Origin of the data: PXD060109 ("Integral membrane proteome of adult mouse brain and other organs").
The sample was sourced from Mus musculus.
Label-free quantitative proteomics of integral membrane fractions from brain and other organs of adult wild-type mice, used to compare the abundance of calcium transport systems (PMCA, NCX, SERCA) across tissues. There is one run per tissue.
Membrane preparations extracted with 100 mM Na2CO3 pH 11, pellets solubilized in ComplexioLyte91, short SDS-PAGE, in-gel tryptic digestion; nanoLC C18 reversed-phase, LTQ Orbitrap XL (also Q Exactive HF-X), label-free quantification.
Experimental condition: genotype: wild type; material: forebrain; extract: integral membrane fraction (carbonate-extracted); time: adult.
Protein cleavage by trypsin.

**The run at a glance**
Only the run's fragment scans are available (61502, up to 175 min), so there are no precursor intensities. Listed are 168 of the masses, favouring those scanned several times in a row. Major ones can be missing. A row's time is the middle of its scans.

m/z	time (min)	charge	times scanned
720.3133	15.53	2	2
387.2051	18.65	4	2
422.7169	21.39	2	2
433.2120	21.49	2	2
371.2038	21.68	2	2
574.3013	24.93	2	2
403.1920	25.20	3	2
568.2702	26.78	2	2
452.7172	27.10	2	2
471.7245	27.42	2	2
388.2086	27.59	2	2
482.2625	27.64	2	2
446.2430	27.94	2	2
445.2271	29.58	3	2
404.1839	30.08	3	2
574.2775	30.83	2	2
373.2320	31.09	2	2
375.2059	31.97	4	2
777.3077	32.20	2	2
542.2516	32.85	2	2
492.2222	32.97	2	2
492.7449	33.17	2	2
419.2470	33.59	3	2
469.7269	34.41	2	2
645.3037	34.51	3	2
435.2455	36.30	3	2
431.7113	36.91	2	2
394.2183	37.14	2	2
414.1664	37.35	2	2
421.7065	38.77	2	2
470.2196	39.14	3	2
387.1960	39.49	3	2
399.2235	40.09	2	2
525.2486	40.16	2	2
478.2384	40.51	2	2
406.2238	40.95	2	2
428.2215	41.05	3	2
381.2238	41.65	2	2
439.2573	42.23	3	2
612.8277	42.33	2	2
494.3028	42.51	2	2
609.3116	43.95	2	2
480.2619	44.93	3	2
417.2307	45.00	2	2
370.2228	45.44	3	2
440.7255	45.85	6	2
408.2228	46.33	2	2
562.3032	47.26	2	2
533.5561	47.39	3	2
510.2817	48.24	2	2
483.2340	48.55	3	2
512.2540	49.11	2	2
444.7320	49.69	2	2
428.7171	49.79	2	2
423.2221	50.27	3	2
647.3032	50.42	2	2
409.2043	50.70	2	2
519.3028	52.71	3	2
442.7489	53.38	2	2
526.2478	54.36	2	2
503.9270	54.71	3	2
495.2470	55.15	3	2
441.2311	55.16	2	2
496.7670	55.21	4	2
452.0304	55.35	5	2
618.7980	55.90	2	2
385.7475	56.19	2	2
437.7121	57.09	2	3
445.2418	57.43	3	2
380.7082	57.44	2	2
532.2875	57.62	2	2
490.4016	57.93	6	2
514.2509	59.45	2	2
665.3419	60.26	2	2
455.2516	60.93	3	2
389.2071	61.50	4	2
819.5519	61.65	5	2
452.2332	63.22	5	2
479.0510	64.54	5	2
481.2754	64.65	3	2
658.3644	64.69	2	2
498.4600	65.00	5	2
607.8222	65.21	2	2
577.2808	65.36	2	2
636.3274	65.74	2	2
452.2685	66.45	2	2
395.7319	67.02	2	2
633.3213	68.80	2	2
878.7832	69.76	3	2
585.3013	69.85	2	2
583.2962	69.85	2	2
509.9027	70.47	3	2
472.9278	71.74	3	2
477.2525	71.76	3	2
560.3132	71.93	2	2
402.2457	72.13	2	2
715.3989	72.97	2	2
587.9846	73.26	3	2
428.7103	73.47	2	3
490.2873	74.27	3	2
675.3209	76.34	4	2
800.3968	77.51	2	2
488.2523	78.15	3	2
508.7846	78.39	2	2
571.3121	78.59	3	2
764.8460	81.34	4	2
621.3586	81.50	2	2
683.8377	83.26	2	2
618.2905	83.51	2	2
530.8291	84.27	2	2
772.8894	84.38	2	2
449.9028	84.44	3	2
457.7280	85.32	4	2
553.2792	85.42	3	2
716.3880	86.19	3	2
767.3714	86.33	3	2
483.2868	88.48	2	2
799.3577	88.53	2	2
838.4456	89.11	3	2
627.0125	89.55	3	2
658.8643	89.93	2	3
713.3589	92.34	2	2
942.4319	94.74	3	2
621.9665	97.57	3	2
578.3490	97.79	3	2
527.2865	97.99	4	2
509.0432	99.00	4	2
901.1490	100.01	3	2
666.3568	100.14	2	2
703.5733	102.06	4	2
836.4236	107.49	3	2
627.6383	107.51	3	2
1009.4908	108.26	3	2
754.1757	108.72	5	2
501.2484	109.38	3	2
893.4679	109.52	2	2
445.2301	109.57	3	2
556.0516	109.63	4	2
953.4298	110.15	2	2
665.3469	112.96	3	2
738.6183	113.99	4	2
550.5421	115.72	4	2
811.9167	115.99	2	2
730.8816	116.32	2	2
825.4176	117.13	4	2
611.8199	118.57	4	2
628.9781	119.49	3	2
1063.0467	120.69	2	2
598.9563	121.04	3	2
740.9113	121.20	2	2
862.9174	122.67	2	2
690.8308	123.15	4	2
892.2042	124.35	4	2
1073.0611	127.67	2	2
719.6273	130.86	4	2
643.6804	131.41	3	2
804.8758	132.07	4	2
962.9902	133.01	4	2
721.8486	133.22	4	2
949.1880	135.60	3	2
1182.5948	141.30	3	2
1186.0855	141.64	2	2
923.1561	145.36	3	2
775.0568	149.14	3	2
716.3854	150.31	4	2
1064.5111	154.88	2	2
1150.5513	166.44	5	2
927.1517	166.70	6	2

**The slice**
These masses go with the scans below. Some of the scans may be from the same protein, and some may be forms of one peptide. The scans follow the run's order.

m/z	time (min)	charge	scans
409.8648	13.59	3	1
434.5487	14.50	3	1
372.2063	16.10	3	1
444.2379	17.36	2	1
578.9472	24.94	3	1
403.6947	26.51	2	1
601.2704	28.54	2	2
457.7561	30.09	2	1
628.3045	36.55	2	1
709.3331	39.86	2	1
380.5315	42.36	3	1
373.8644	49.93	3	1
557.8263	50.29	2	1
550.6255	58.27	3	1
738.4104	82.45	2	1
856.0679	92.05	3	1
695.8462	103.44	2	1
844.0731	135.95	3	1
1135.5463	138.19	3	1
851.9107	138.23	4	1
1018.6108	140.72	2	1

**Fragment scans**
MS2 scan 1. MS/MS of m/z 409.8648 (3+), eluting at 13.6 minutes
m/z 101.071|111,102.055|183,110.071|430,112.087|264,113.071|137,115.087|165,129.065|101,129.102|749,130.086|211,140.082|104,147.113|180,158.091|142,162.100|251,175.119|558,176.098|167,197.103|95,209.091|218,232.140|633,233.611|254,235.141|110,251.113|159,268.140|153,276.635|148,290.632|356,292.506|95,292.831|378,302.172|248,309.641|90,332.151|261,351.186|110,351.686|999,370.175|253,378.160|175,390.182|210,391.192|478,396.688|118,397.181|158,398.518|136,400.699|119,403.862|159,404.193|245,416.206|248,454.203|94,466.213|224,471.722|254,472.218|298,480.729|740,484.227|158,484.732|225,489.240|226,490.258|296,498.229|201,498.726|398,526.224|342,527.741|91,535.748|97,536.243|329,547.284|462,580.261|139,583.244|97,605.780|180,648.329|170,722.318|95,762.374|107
Peptide: Q(-nh3)REEGRQEGR
Probability correct: 70%
Runners-up: RGHDNTGVTDR (5%)
More than one peptide fits the precursor and some of the fragments.
Protein: Coiled-coil domain-containing protein 177 (Ccdc177, Q3UHB8), if the peptide is right
Identified fragments (first sequence): Imm-Q (101.071), Imm-E (102.055), Imm-R-NH3 (112.087), y1-NH3+ (158.091), y1+ (175.119), y2+ (232.140), b2-NH3+ (251.113), b2+ (268.140), y6++ (351.686), b6++ (370.175), b3+ (397.181), parent-H2O+++ (403.862), parent-NH3+++ (404.193), y7++ (416.206), y8-H2O++ (471.722), y4-NH3+ (472.218), y8++ (480.729), y4+ (489.240), a4+ (498.229), b8++ (498.726), b4+ (526.224), b5+ (583.244), b6-NH3+ (722.318)

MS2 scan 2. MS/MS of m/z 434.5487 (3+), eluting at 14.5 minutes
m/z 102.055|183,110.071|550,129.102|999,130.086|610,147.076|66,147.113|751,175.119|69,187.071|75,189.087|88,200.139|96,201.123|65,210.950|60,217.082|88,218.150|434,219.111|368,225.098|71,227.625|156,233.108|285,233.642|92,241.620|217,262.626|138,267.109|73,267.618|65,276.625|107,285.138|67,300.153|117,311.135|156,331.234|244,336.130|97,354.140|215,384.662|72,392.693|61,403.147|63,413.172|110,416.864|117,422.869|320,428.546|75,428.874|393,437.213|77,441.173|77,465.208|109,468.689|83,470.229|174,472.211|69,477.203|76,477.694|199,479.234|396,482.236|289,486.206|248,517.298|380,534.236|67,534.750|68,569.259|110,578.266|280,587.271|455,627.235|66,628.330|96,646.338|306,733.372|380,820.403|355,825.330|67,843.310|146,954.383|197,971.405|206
Peptide: KSEHSSEGELAK
Probability correct: 99%
Protein: Basigin (Bsg, P18572)
Identified fragments: Imm-E (102.055), Imm-H (110.071), y1-H2O+ (129.102), y1-NH3+ (130.086), y1+ (147.113), internal-EG (187.071), internal-SE-CO (189.087), y2-H2O+ (200.139), y2-NH3+ (201.123), internal-SE (217.082), y2+ (218.150), internal-HS (225.098), b4-NH3++ (233.108), b4++ (241.620), internal-EH (267.109), b5-NH3++ (276.625), b5++ (285.138), internal-GEL (300.153), y3+ (331.234), internal-SEH-H2O (336.130), internal-SEH (354.140), b7-NH3++ (384.662), internal-SEGE (403.147), b8-NH3++ (413.172), parent-H2O+++ (428.546), parent-NH3+++ (428.874), internal-SEHS (441.173), b4-NH3+ (465.208), y9-H2O++ (470.229), b9-H2O++ (477.203), b9-NH3++ (477.694), y9++ (479.234), b4+ (482.236), b9++ (486.206), y5+ (517.298), b10-NH3++ (534.236), y10-H2O++ (534.750), b11++ (578.266), y11++ (587.271), y6-H2O+ (628.330), y6+ (646.338), y7+ (733.372), y8+ (820.403), b8-NH3+ (825.330), b9-NH3+ (954.383), b9+ (971.405)

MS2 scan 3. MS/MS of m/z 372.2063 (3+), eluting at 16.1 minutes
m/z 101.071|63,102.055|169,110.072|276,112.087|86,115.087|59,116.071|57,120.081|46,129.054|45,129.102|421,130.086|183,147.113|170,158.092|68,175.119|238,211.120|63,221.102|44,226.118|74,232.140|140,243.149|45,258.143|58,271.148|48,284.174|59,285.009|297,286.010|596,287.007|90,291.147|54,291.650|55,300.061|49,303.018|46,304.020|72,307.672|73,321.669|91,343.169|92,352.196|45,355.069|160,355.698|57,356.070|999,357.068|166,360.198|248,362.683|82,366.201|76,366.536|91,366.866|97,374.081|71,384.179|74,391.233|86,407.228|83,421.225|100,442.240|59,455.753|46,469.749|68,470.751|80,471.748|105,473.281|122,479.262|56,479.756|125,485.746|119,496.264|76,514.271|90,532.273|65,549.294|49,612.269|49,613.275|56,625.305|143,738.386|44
Peptide: ARREELQGR
Probability correct: 99%
Protein: Coiled-coil domain-containing protein 177 (Ccdc177, Q3UHB8)
Identified fragments: Imm-Q (101.071), Imm-E (102.055), Imm-R-NH3 (112.087), y1-NH3+ (158.092), y1+ (175.119), b2-NH3+ (211.120), y2+ (232.140), b5++ (321.669), y3-NH3+ (343.169), y3+ (360.198), parent-H2O+++ (366.201), parent-NH3+++ (366.536), b7++ (442.240), b8++ (470.751), y4+ (473.281), b4-NH3+ (496.264), b5-NH3+ (625.305), b6-NH3+ (738.386)

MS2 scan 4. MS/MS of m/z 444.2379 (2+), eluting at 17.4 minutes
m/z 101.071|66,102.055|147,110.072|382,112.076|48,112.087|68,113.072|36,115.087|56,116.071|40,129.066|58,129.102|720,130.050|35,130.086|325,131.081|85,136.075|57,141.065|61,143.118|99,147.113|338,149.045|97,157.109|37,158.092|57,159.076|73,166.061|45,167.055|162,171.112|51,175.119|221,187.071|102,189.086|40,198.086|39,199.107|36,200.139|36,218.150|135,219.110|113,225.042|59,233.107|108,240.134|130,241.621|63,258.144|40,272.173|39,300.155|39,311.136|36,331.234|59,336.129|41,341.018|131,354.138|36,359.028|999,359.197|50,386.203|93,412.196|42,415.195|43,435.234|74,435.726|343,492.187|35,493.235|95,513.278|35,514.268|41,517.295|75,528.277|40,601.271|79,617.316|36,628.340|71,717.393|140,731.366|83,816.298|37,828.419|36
Peptide: REELQGR
Probability correct: 90%
Protein: Coiled-coil domain-containing protein 177 (Ccdc177, Q3UHB8)
Identified fragments: Imm-Q (101.071), Imm-E (102.055), Imm-R-NH3 (112.087), y1-H2O+ (157.109), y1-NH3+ (158.092), y1+ (175.119), b3+ (415.195), parent-H2O++ (435.234), parent-NH3++ (435.726), b4+ (528.277), y6+ (731.366)

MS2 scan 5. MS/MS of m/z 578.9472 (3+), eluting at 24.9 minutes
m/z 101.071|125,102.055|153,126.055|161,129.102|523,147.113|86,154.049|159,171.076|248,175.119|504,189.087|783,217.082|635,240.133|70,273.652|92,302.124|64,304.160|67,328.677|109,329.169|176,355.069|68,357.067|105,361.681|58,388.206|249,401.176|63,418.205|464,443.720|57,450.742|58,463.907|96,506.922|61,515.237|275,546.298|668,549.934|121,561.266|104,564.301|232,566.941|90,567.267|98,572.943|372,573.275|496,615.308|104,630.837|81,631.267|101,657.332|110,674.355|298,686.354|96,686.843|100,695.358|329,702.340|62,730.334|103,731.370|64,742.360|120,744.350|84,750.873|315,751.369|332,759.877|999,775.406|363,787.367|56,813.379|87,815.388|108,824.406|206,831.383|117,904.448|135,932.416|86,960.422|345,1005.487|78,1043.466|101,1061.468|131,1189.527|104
Peptide: SEEERVTETQKNER
Probability correct: 99%
Protein: Radixin (Rdx, P26043)
Identified fragments: Imm-Q (101.071), Imm-E (102.055), y1+ (175.119), a2+ (189.087), b2+ (217.082), y4++ (273.652), y2+ (304.160), y5-H2O++ (328.677), y5-NH3++ (329.169), y6++ (388.206), y3-NH3+ (401.176), y3+ (418.205), y7-H2O++ (443.720), y11+++ (463.907), y12+++ (506.922), y4+ (546.298), y13+++ (549.934), parent-H2O+++ (572.943), parent-NH3+++ (573.275), y10++ (630.837), b5+ (631.267), y5-NH3+ (657.332), y5+ (674.355), y11-H2O++ (686.354), y11-NH3++ (686.843), y11++ (695.358), a6+ (702.340), b6+ (730.334), y12-H2O++ (750.873), y12-NH3++ (751.369), y12++ (759.877), y6+ (775.406), b7-H2O+ (813.379), y13-H2O++ (815.388), y13++ (824.406), b7+ (831.383), y7+ (904.448), b8+ (960.422), y8+ (1005.487), b9-H2O+ (1043.466), b9+ (1061.468), b10+ (1189.527)

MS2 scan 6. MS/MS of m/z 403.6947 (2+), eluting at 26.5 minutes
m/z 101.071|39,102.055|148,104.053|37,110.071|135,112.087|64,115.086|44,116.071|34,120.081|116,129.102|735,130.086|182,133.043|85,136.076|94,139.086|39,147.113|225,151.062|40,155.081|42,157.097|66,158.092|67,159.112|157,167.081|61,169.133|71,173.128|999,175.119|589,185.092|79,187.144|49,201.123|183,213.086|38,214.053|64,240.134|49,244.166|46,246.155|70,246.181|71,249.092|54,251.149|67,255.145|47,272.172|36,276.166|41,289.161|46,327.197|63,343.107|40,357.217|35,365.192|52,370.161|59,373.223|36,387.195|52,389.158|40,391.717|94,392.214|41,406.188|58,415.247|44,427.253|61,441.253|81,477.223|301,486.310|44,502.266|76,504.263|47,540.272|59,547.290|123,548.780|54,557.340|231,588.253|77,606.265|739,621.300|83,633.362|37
Peptide: SLEAC(cam)AR
Probability correct: 85%
Protein: Coiled-coil domain-containing protein 177 (Ccdc177, Q3UHB8)
Identified fragments: Imm-E (102.055), Imm-R-NH3 (112.087), Imm-C(cam) (133.043), y1-NH3+ (158.092), a2+ (173.128), y1+ (175.119), b2+ (201.123), y2+ (246.155), y3-NH3+ (389.158), y3+ (406.188), y4+ (477.223), y5-H2O+ (588.253), y5+ (606.265)

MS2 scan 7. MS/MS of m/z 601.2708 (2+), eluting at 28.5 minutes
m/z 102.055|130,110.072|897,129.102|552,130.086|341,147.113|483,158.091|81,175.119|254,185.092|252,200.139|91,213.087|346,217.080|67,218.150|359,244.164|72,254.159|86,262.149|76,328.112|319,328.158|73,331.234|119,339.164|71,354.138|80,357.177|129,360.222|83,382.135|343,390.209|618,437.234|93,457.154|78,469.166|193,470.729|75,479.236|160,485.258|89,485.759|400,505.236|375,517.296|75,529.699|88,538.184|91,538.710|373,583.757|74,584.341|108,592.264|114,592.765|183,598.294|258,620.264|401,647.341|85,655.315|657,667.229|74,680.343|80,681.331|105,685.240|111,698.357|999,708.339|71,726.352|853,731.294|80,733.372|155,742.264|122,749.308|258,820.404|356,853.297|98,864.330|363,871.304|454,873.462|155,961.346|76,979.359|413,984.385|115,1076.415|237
Relative to scan 2, this peptide measures about 100.10 Da lighter. Recurring here: that scan's y1+, y2+, y3+, y5+, y7+, y8+ and y9++. Moved by the same mass: scan 2's b4+ to 382.135 (b3+ here), b9+ to 871.304 (b8+ here).
Peptide: (fo)-SEHSSEGELAK
Probability correct: 65%
Runners-up: S(fo)EHSSEGELAK (20%)
The site of the modification is ambiguous.
Protein: Basigin (Bsg, P18572)
Identified fragments (first sequence): Imm-E (102.055), Imm-H (110.072), y1-H2O+ (129.102), y1-NH3+ (130.086), y1+ (147.113), y2-H2O+ (200.139), a2+ (217.080), y2+ (218.150), y3+ (331.234), a3+ (354.138), b3+ (382.135), b4+ (469.166), y9++ (479.236), y5+ (517.296), b5-H2O+ (538.184), parent-H2O++ (592.264), b6-H2O+ (667.229), b6+ (685.240), y7+ (733.372), b7+ (742.264), y8+ (820.404), b8-H2O+ (853.297), b8+ (871.304), b9+ (984.385)

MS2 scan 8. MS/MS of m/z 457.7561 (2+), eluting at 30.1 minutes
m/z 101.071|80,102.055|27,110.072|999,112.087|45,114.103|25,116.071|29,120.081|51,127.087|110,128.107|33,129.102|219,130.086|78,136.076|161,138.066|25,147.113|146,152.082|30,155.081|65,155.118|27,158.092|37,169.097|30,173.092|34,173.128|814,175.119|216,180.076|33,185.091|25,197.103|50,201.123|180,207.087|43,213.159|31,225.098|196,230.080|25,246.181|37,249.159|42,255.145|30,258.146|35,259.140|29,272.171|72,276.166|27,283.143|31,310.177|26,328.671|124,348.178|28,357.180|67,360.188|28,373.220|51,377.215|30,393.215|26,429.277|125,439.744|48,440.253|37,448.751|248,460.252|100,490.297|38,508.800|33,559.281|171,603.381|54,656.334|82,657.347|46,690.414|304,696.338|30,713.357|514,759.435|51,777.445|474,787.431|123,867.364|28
Peptide: HSSLITTR
Probability correct: 99%
Protein: Solute carrier organic anion transporter family member 1C1 (Slco1c1, Q9ERB5)
Identified fragments: Imm-H (110.072), Imm-R-NH3 (112.087), y1-NH3+ (158.092), internal-SL-CO (173.128), y1+ (175.119), a2+ (197.103), internal-SL (201.123), b2-H2O+ (207.087), b2+ (225.098), y2-NH3+ (259.140), y2+ (276.166), y3-NH3+ (360.188), y3+ (377.215), parent-H2O++ (448.751), y4+ (490.297), y5+ (603.381), y6+ (690.414), y7-H2O+ (759.435), y7+ (777.445)

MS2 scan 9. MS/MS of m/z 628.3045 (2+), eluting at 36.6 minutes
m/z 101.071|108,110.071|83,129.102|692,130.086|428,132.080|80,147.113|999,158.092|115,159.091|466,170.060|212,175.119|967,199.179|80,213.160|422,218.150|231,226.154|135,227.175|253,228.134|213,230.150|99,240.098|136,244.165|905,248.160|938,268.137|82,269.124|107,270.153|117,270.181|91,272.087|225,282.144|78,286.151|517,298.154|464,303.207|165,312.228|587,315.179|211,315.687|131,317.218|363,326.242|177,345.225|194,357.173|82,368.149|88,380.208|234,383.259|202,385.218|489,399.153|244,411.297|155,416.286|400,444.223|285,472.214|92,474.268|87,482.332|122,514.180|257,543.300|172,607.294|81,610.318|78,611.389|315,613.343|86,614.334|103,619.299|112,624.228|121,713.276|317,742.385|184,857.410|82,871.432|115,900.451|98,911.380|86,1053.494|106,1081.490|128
Peptide: (pyro)-QQQEEREGLR
Probability correct: 99%
Protein: Coiled-coil domain-containing protein 177 (Ccdc177, Q3UHB8)
Identified fragments: Imm-Q (101.071), y1-NH3+ (158.092), y1+ (175.119), b2+ (240.098), y5++ (315.687), y3+ (345.225), y6++ (380.208), y4+ (474.268), y5-NH3+ (613.343), parent-H2O++ (619.299), y6-NH3+ (742.385), y7-NH3+ (871.432), b7+ (911.380), a9+ (1053.494), b9+ (1081.490)

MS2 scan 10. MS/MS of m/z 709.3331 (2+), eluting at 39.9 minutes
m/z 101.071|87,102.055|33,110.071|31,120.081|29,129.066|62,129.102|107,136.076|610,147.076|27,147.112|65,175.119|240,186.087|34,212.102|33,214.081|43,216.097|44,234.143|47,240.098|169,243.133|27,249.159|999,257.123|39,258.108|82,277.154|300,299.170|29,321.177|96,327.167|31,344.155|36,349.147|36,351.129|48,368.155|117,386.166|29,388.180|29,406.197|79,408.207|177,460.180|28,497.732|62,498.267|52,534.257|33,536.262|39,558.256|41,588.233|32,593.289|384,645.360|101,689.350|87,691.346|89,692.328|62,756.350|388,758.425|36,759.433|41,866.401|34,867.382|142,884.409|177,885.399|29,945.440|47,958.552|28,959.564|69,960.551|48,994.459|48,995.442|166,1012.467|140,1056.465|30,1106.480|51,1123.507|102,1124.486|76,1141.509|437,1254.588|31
Peptide: YIEQQYGQSSSK
Probability correct: 99%
Protein: Solute carrier organic anion transporter family member 1C1 (Slco1c1, Q9ERB5)
Identified fragments: Imm-Q (101.071), Imm-E (102.055), y1-H2O+ (129.102), Imm-Y (136.076), y1+ (147.112), internal-GQ (186.087), internal-QS (216.097), y2+ (234.143), internal-EQ-H2O (240.098), internal-IE (243.133), a2+ (249.159), internal-QQ (257.123), internal-EQ (258.108), b2+ (277.154), y3+ (321.177), internal-QYG (349.147), internal-EQQ-H2O (368.155), internal-EQQ (386.166), b3+ (406.197), y4+ (408.207), y9-H2O++ (497.732), b4+ (534.257), y5+ (536.262), y6+ (593.289), y7+ (756.350), y8-H2O+ (866.401), y8-NH3+ (867.382), y8+ (884.409), y9-H2O+ (994.459), y9-NH3+ (995.442), y9+ (1012.467), y10-H2O+ (1123.507), y10-NH3+ (1124.486), y10+ (1141.509), y11+ (1254.588)

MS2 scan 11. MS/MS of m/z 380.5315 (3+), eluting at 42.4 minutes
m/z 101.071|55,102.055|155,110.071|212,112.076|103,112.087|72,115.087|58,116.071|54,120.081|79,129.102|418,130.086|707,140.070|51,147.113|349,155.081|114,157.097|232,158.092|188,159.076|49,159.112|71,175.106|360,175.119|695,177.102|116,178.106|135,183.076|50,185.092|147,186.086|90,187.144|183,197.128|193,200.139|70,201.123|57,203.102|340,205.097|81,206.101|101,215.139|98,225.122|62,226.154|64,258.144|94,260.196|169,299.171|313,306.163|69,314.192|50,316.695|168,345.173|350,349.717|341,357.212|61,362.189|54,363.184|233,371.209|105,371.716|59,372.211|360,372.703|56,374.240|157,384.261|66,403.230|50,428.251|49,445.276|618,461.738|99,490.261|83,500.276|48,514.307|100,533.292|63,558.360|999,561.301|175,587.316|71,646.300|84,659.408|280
Peptide: EAQLHASLDR
Probability correct: 90%
Protein: Coiled-coil domain-containing protein 177 (Ccdc177, Q3UHB8)
Identified fragments: Imm-Q (101.071), a1+ (102.055), Imm-H (110.071), Imm-R-NH3 (112.087), y1-NH3+ (158.092), y1+ (175.119), b2-H2O+ (183.076), y3+ (403.230), y8-NH3++ (461.738), y4+ (490.261), y5+ (561.301)

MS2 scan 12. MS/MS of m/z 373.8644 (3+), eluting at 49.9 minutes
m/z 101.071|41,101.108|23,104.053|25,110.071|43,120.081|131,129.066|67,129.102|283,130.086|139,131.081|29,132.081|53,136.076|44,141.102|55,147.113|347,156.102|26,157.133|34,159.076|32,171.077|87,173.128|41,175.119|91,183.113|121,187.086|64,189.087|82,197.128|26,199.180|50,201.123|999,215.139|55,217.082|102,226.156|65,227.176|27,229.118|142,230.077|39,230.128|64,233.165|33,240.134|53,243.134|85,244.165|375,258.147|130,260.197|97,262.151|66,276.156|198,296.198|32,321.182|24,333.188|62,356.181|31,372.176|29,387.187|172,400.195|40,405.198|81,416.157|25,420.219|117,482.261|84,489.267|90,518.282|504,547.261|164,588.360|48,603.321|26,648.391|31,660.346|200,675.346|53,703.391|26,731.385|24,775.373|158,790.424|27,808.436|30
Peptide: TDLFQRDPK
Probability correct: 98%
Protein: GPI-anchor transamidase (Pigk, Q9CXY9)
Identified fragments: Imm-Q (101.071), Imm-K (101.108), Imm-F (120.081), y1-H2O+ (129.102), y1-NH3+ (130.086), y1+ (147.113), a2+ (189.087), b2+ (217.082), y2-H2O+ (226.156), y2+ (244.165), internal-QRD (400.195), internal-FQRD (547.261), y6+ (790.424)

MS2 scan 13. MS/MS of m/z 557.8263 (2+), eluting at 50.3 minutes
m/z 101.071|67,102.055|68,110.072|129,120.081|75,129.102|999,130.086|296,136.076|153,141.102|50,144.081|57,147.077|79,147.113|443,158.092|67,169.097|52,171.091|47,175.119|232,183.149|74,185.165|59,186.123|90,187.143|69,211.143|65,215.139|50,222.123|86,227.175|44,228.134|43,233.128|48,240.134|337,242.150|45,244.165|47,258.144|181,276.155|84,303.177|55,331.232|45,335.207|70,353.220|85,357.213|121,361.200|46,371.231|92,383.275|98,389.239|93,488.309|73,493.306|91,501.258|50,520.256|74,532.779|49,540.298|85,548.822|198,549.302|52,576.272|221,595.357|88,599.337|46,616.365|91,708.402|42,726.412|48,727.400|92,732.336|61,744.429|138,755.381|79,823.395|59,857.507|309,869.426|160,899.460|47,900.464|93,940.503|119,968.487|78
Peptide: EKLQQVLEK
Probability correct: 99%
Protein: Saccharopine dehydrogenase-like oxidoreductase (Sccpdh, Q8R127)
Identified fragments: Imm-Q (101.071), a1+ (102.055), y1-H2O+ (129.102), y1-NH3+ (130.086), y1+ (147.113), b2-H2O+ (240.134), b2+ (258.144), y2+ (276.155), b3-H2O+ (353.220), b3+ (371.231), y3+ (389.239), y4+ (488.309), y8++ (493.306), parent-H2O++ (548.822), y5-NH3+ (599.337), y5+ (616.365), b6-H2O+ (708.402), b6+ (726.412), y6-NH3+ (727.400), y6+ (744.429), y7+ (857.507)

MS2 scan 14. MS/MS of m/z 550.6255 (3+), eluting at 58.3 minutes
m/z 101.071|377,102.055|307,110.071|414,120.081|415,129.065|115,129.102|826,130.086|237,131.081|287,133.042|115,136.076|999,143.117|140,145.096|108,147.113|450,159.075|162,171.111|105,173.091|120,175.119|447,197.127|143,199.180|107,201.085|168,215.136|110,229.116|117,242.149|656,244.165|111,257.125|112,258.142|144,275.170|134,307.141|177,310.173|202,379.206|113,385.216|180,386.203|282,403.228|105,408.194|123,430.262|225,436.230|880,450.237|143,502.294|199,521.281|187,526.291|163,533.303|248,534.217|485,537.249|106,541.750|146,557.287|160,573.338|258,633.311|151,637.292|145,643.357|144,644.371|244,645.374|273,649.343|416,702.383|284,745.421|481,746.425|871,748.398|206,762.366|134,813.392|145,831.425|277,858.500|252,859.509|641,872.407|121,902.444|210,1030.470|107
Peptide: LQHAAQVAEEAVQQK
Probability correct: 99%
Protein: Coiled-coil domain-containing protein 177 (Ccdc177, Q3UHB8)
Identified fragments: Imm-Q (101.071), Imm-E (102.055), Imm-H (110.071), y1-H2O+ (129.102), y1-NH3+ (130.086), y1+ (147.113), b2+ (242.149), y2-NH3+ (258.142), y2+ (275.170), b3+ (379.206), y3-H2O+ (385.216), y3-NH3+ (386.203), y3+ (403.228), internal-QHAA (408.194), b4+ (450.237), y4+ (502.294), b5+ (521.281), y5+ (573.338), b6+ (649.343), y6+ (702.383), b7+ (748.398), y7+ (831.425), y8+ (902.444)

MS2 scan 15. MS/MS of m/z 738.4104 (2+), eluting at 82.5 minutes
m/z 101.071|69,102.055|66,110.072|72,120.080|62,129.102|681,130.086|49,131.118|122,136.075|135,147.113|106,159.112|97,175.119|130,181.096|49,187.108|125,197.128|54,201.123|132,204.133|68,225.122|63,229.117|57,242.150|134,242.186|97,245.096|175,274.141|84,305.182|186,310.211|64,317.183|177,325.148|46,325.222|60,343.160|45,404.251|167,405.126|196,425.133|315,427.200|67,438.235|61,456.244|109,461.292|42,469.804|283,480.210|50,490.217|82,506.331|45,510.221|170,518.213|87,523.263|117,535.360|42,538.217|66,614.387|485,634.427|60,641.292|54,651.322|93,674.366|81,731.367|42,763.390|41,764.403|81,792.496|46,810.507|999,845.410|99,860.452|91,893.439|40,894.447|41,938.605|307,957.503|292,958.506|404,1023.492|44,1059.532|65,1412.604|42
Peptide: SVSC(triox)LKPVPIVGTK
Probability correct: 90%
Protein: Saccharopine dehydrogenase-like oxidoreductase (Sccpdh, Q8R127)
Identified fragments: y1-H2O+ (129.102), y1-NH3+ (130.086), y1+ (147.113), a2+ (159.112), b2+ (187.108), internal-PV (197.128), internal-LK (242.186), b3+ (274.141), y3+ (305.182), internal-VPI (310.211), internal-KPV (325.222), y4+ (404.251), b4+ (425.133), y9-NH3++ (461.292), y9++ (469.804), internal-SC(triox)LK (480.210), internal-PVPIV (506.331), a5+ (510.221), b5+ (538.217), y6+ (614.387), y8-H2O+ (792.496), y8+ (810.507), b8-NH3+ (845.410), y9+ (938.605)

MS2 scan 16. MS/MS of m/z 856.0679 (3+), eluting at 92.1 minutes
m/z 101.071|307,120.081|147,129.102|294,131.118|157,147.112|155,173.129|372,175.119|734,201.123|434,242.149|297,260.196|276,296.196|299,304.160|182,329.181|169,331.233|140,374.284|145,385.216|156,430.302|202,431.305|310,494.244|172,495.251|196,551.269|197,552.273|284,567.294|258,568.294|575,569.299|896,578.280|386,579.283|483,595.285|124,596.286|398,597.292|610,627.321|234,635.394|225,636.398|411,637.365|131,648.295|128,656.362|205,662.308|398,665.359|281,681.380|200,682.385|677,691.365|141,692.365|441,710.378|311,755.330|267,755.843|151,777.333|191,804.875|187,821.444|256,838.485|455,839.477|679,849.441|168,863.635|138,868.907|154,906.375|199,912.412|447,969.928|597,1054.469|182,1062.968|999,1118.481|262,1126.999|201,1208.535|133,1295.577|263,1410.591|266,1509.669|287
Peptide: ISLQWDSQVVDSSSKEDGTAEER
Probability correct: 99%
Protein: GPI-anchor transamidase (Pigk, Q9CXY9)
Identified fragments: Imm-Q (101.071), a2+ (173.129), y1+ (175.119), b2+ (201.123), b3-H2O+ (296.196), y2+ (304.160), internal-SLQ (329.181), y12++ (648.295), y6+ (662.308), y14++ (755.330), y7+ (777.333), y15++ (804.875), y16++ (868.907), y8+ (906.375), y17++ (912.412), y18++ (969.928), y19-NH3++ (1054.469), y19++ (1062.968), y20-NH3++ (1118.481), y20++ (1126.999), y11+ (1208.535), y12+ (1295.577), y13+ (1410.591), y14+ (1509.669)

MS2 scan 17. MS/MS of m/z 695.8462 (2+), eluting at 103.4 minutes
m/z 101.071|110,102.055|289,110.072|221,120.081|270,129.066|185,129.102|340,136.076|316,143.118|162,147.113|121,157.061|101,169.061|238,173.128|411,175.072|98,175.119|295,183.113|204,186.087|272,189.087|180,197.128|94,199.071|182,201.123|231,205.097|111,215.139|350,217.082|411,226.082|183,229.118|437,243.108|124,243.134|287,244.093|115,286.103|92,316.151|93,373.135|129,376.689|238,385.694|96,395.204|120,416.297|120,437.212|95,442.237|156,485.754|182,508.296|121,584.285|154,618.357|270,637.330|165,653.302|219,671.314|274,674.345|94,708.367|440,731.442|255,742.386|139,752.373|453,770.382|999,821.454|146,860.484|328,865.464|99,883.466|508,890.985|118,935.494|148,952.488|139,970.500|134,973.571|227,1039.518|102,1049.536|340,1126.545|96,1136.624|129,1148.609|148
Peptide: HGIEFSVISSSEV
Probability correct: 99%
Protein: Saccharopine dehydrogenase-like oxidoreductase (Sccpdh, Q8R127)
Identified fragments: Imm-E (102.055), Imm-H (110.072), Imm-F (120.081), y2-H2O+ (229.118), y3-H2O+ (316.151), b7-H2O++ (376.689), b7++ (385.694), b4+ (437.212), b8++ (442.237), b9++ (485.754), b5+ (584.285), b6-H2O+ (653.302), b6+ (671.314), a7+ (742.386), b7-H2O+ (752.373), b7+ (770.382), b8-H2O+ (865.464), b8+ (883.466), b9-H2O+ (952.488), b9+ (970.500), b10-H2O+ (1039.518), b11-H2O+ (1126.545)
Another precursor seems to contribute: GQGFVSEDEYLEISDIKR (3+, m/z 695.68): y1+ (175.119), b2+ (186.087), b3+ (243.108), y3+ (416.297), y5+ (618.357), y6+ (731.442), y7+ (860.484), y8+ (973.571), y9+ (1136.624)

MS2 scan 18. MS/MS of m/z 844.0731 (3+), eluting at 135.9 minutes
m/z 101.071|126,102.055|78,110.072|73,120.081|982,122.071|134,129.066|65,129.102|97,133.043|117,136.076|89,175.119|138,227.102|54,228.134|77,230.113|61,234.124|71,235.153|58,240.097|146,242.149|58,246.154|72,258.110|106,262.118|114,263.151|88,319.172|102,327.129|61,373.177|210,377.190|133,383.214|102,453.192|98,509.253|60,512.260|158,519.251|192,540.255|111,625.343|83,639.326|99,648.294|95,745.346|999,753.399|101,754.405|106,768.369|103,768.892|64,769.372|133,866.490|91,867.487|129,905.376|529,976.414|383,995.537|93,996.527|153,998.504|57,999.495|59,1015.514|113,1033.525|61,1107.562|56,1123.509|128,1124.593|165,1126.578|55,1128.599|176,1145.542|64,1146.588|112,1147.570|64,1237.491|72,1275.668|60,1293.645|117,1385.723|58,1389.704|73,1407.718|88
Peptide: EQSPLLHLDLFNFAC(cam)PEAEGSR
Probability correct: 90%
Protein: Coiled-coil domain-containing protein 177 (Ccdc177, Q3UHB8)
Identified fragments: Imm-Q (101.071), a1+ (102.055), Imm-H (110.072), Imm-F (120.081), Imm-C(cam) (133.043), y1+ (175.119), internal-PE (227.102), a2+ (230.113), internal-FN-CO (234.124), b2-H2O+ (240.097), b2+ (258.110), internal-FN (262.118), y3+ (319.172), b3-H2O+ (327.129), y7++ (373.177), y8++ (453.192), y5+ (519.251), y6+ (648.294), y7+ (745.346), b13-H2O++ (768.892), y8+ (905.376), y9+ (976.414), b9-H2O+ (1015.514), b9+ (1033.525), b10-H2O+ (1128.599), b11-H2O+ (1275.668), b12-H2O+ (1389.704), b12+ (1407.718)

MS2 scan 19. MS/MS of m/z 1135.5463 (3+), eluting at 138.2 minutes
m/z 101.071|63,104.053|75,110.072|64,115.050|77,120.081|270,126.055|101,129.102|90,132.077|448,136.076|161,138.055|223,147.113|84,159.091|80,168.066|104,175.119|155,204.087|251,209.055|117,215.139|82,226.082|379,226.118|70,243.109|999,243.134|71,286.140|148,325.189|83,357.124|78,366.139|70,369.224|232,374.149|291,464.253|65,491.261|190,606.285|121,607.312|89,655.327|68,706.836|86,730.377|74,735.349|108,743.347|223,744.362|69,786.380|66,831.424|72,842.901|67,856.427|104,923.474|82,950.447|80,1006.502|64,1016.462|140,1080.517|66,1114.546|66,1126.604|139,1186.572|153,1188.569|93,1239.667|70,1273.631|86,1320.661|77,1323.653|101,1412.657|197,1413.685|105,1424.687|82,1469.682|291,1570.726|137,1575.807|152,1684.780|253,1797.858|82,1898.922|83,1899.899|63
Peptide: NQMNGTLTAVESFLTINTGPEGLC(cam)IHDGTWK
Probability correct: 99%
Protein: Saccharopine dehydrogenase-like oxidoreductase (Sccpdh, Q8R127)
Identified fragments: Imm-Q (101.071), Imm-M (104.053), Imm-H (110.072), Imm-F (120.081), y1-H2O+ (129.102), y1+ (147.113), Imm-W (159.091), internal-TL (215.139), b2-NH3+ (226.082), b2+ (243.109), b3-NH3+ (357.124), b3+ (374.149), y4+ (491.261), y5+ (606.285), y12++ (706.836), y13++ (735.349), y6+ (743.347), y15++ (842.901), y7+ (856.427), y18++ (1006.502), y8+ (1016.462), y20-H2O++ (1114.546), y10+ (1186.572), y24++ (1323.653), y12+ (1412.657), y13+ (1469.682), y14+ (1570.726), y15+ (1684.780), y16+ (1797.858), y17+ (1898.922)

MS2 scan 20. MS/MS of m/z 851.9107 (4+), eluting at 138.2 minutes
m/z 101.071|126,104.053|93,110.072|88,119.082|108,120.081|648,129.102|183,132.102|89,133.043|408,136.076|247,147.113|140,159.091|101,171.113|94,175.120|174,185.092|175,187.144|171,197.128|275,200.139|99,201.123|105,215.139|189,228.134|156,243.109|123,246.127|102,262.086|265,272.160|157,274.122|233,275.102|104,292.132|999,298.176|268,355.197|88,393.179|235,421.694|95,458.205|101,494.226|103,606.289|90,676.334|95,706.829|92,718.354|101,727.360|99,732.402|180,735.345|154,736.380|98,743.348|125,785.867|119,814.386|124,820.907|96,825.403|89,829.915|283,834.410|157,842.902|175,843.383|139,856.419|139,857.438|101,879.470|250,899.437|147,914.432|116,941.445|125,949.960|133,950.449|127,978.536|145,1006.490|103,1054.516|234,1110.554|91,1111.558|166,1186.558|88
Same neutral mass as scan 19, at another charge and at about the same time. Shared peaks include scan 19's y5+, y6+, y7+, y10+, y12++, y13++, y15++ and y18++.
Peptide: NQMNGTLTAVESFLTINTGPEGLC(cam)IHDGTWK
Probability correct: 90%
Protein: Saccharopine dehydrogenase-like oxidoreductase (Sccpdh, Q8R127)
Identified fragments: Imm-Q (101.071), Imm-M (104.053), Imm-H (110.072), Imm-F (120.081), y1-H2O+ (129.102), Imm-C(cam) (133.043), y1+ (147.113), Imm-W (159.091), b2+ (243.109), internal-GTL (272.160), y5+ (606.289), y12++ (706.829), y13++ (735.345), y6+ (743.348), y14++ (785.867), y22+++ (825.403), y15++ (842.902), b8-NH3+ (843.383), y7+ (856.419), y16++ (899.437), y17-NH3++ (941.445), y17++ (949.960), y18++ (1006.490), y10+ (1186.558)

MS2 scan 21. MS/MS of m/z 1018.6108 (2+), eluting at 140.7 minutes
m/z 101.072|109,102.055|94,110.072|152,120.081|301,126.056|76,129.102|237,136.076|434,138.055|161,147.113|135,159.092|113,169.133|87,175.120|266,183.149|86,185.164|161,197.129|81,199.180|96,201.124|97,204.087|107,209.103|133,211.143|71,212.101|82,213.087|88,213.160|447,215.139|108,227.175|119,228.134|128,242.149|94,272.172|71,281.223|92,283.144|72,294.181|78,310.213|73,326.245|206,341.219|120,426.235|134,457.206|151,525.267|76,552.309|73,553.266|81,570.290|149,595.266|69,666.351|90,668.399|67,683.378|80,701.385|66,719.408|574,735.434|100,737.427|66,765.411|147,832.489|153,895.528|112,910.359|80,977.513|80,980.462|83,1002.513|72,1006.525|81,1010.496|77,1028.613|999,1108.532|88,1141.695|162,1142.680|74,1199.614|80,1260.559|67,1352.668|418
Peptide: VLILNDNLIPVLPTNLFK
Probability correct: 99%
Protein: SLIT and NTRK-like protein 3 (Slitrk3, Q810B9)
Identified fragments: Imm-F (120.081), y1-H2O+ (129.102), y1+ (147.113), a2+ (185.164), b2+ (213.160), y2+ (294.181), internal-IPV (310.213), b3+ (326.245), internal-ILN (341.219), internal-LPTN (426.235), internal-LNDN (457.206), b6+ (668.399), y6+ (719.408), b7-NH3+ (765.411), y7+ (832.489), b8+ (895.528), y9+ (1028.613), y10+ (1141.695)

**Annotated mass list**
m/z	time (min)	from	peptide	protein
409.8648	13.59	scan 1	Q(-nh3)REEGRQEGR (uncertain)	Ccdc177, if the peptide is right
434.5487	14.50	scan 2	KSEHSSEGELAK	Bsg
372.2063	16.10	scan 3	ARREELQGR	Ccdc177
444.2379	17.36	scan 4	REELQGR	Ccdc177
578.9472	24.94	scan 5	SEEERVTETQKNER	Rdx
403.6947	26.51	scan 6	SLEAC(cam)AR	Ccdc177
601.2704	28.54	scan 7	(fo)-SEHSSEGELAK (site uncertain)	Bsg
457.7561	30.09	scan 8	HSSLITTR	Slco1c1
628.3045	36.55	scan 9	(pyro)-QQQEEREGLR	Ccdc177
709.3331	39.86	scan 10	YIEQQYGQSSSK	Slco1c1
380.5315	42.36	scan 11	EAQLHASLDR	Ccdc177
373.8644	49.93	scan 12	TDLFQRDPK	Pigk
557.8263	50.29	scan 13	EKLQQVLEK	Sccpdh
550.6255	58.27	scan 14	LQHAAQVAEEAVQQK	Ccdc177
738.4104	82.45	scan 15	SVSC(triox)LKPVPIVGTK	Sccpdh
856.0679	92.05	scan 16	ISLQWDSQVVDSSSKEDGTAEER	Pigk
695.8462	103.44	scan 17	HGIEFSVISSSEV	Sccpdh
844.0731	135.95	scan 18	EQSPLLHLDLFNFAC(cam)PEAEGSR	Ccdc177
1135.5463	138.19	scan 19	NQMNGTLTAVESFLTINTGPEGLC(cam)IHDGTWK	Sccpdh
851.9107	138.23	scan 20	NQMNGTLTAVESFLTINTGPEGLC(cam)IHDGTWK	Sccpdh
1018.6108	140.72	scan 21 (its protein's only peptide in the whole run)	VLILNDNLIPVLPTNLFK	Slitrk3 (rests on one peptide)

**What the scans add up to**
- Scans 2 and 7: 2 peptides of Basigin (Bsg, P18572). These scans cover residues 228-239 of its 389 residues.
- Scans 3, 4, 6, 9, 11, 14 and 18: 7 peptides of Coiled-coil domain-containing protein 177 (Ccdc177, Q3UHB8). These scans cover residues 64-85, 93-99, 521-530, 559-567, 595-609 and 696-705 of its 706 residues. Scan 1 may belong here too.
- Scans 8 and 10: 2 peptides of Solute carrier organic anion transporter family member 1C1 (Slco1c1, Q9ERB5). These scans cover residues 382-393 and 675-682 of its 715 residues.
- Scans 12 and 16: 2 peptides of GPI-anchor transamidase (Pigk, Q9CXY9). These scans cover residues 288-296 and 317-339 of its 395 residues.
- Scans 13, 15, 17, 19 and 20: 4 peptides of Saccharopine dehydrogenase-like oxidoreductase (Sccpdh, Q8R127). These scans cover residues 50-58, 168-198, 215-228 and 417-429 of its 429 residues.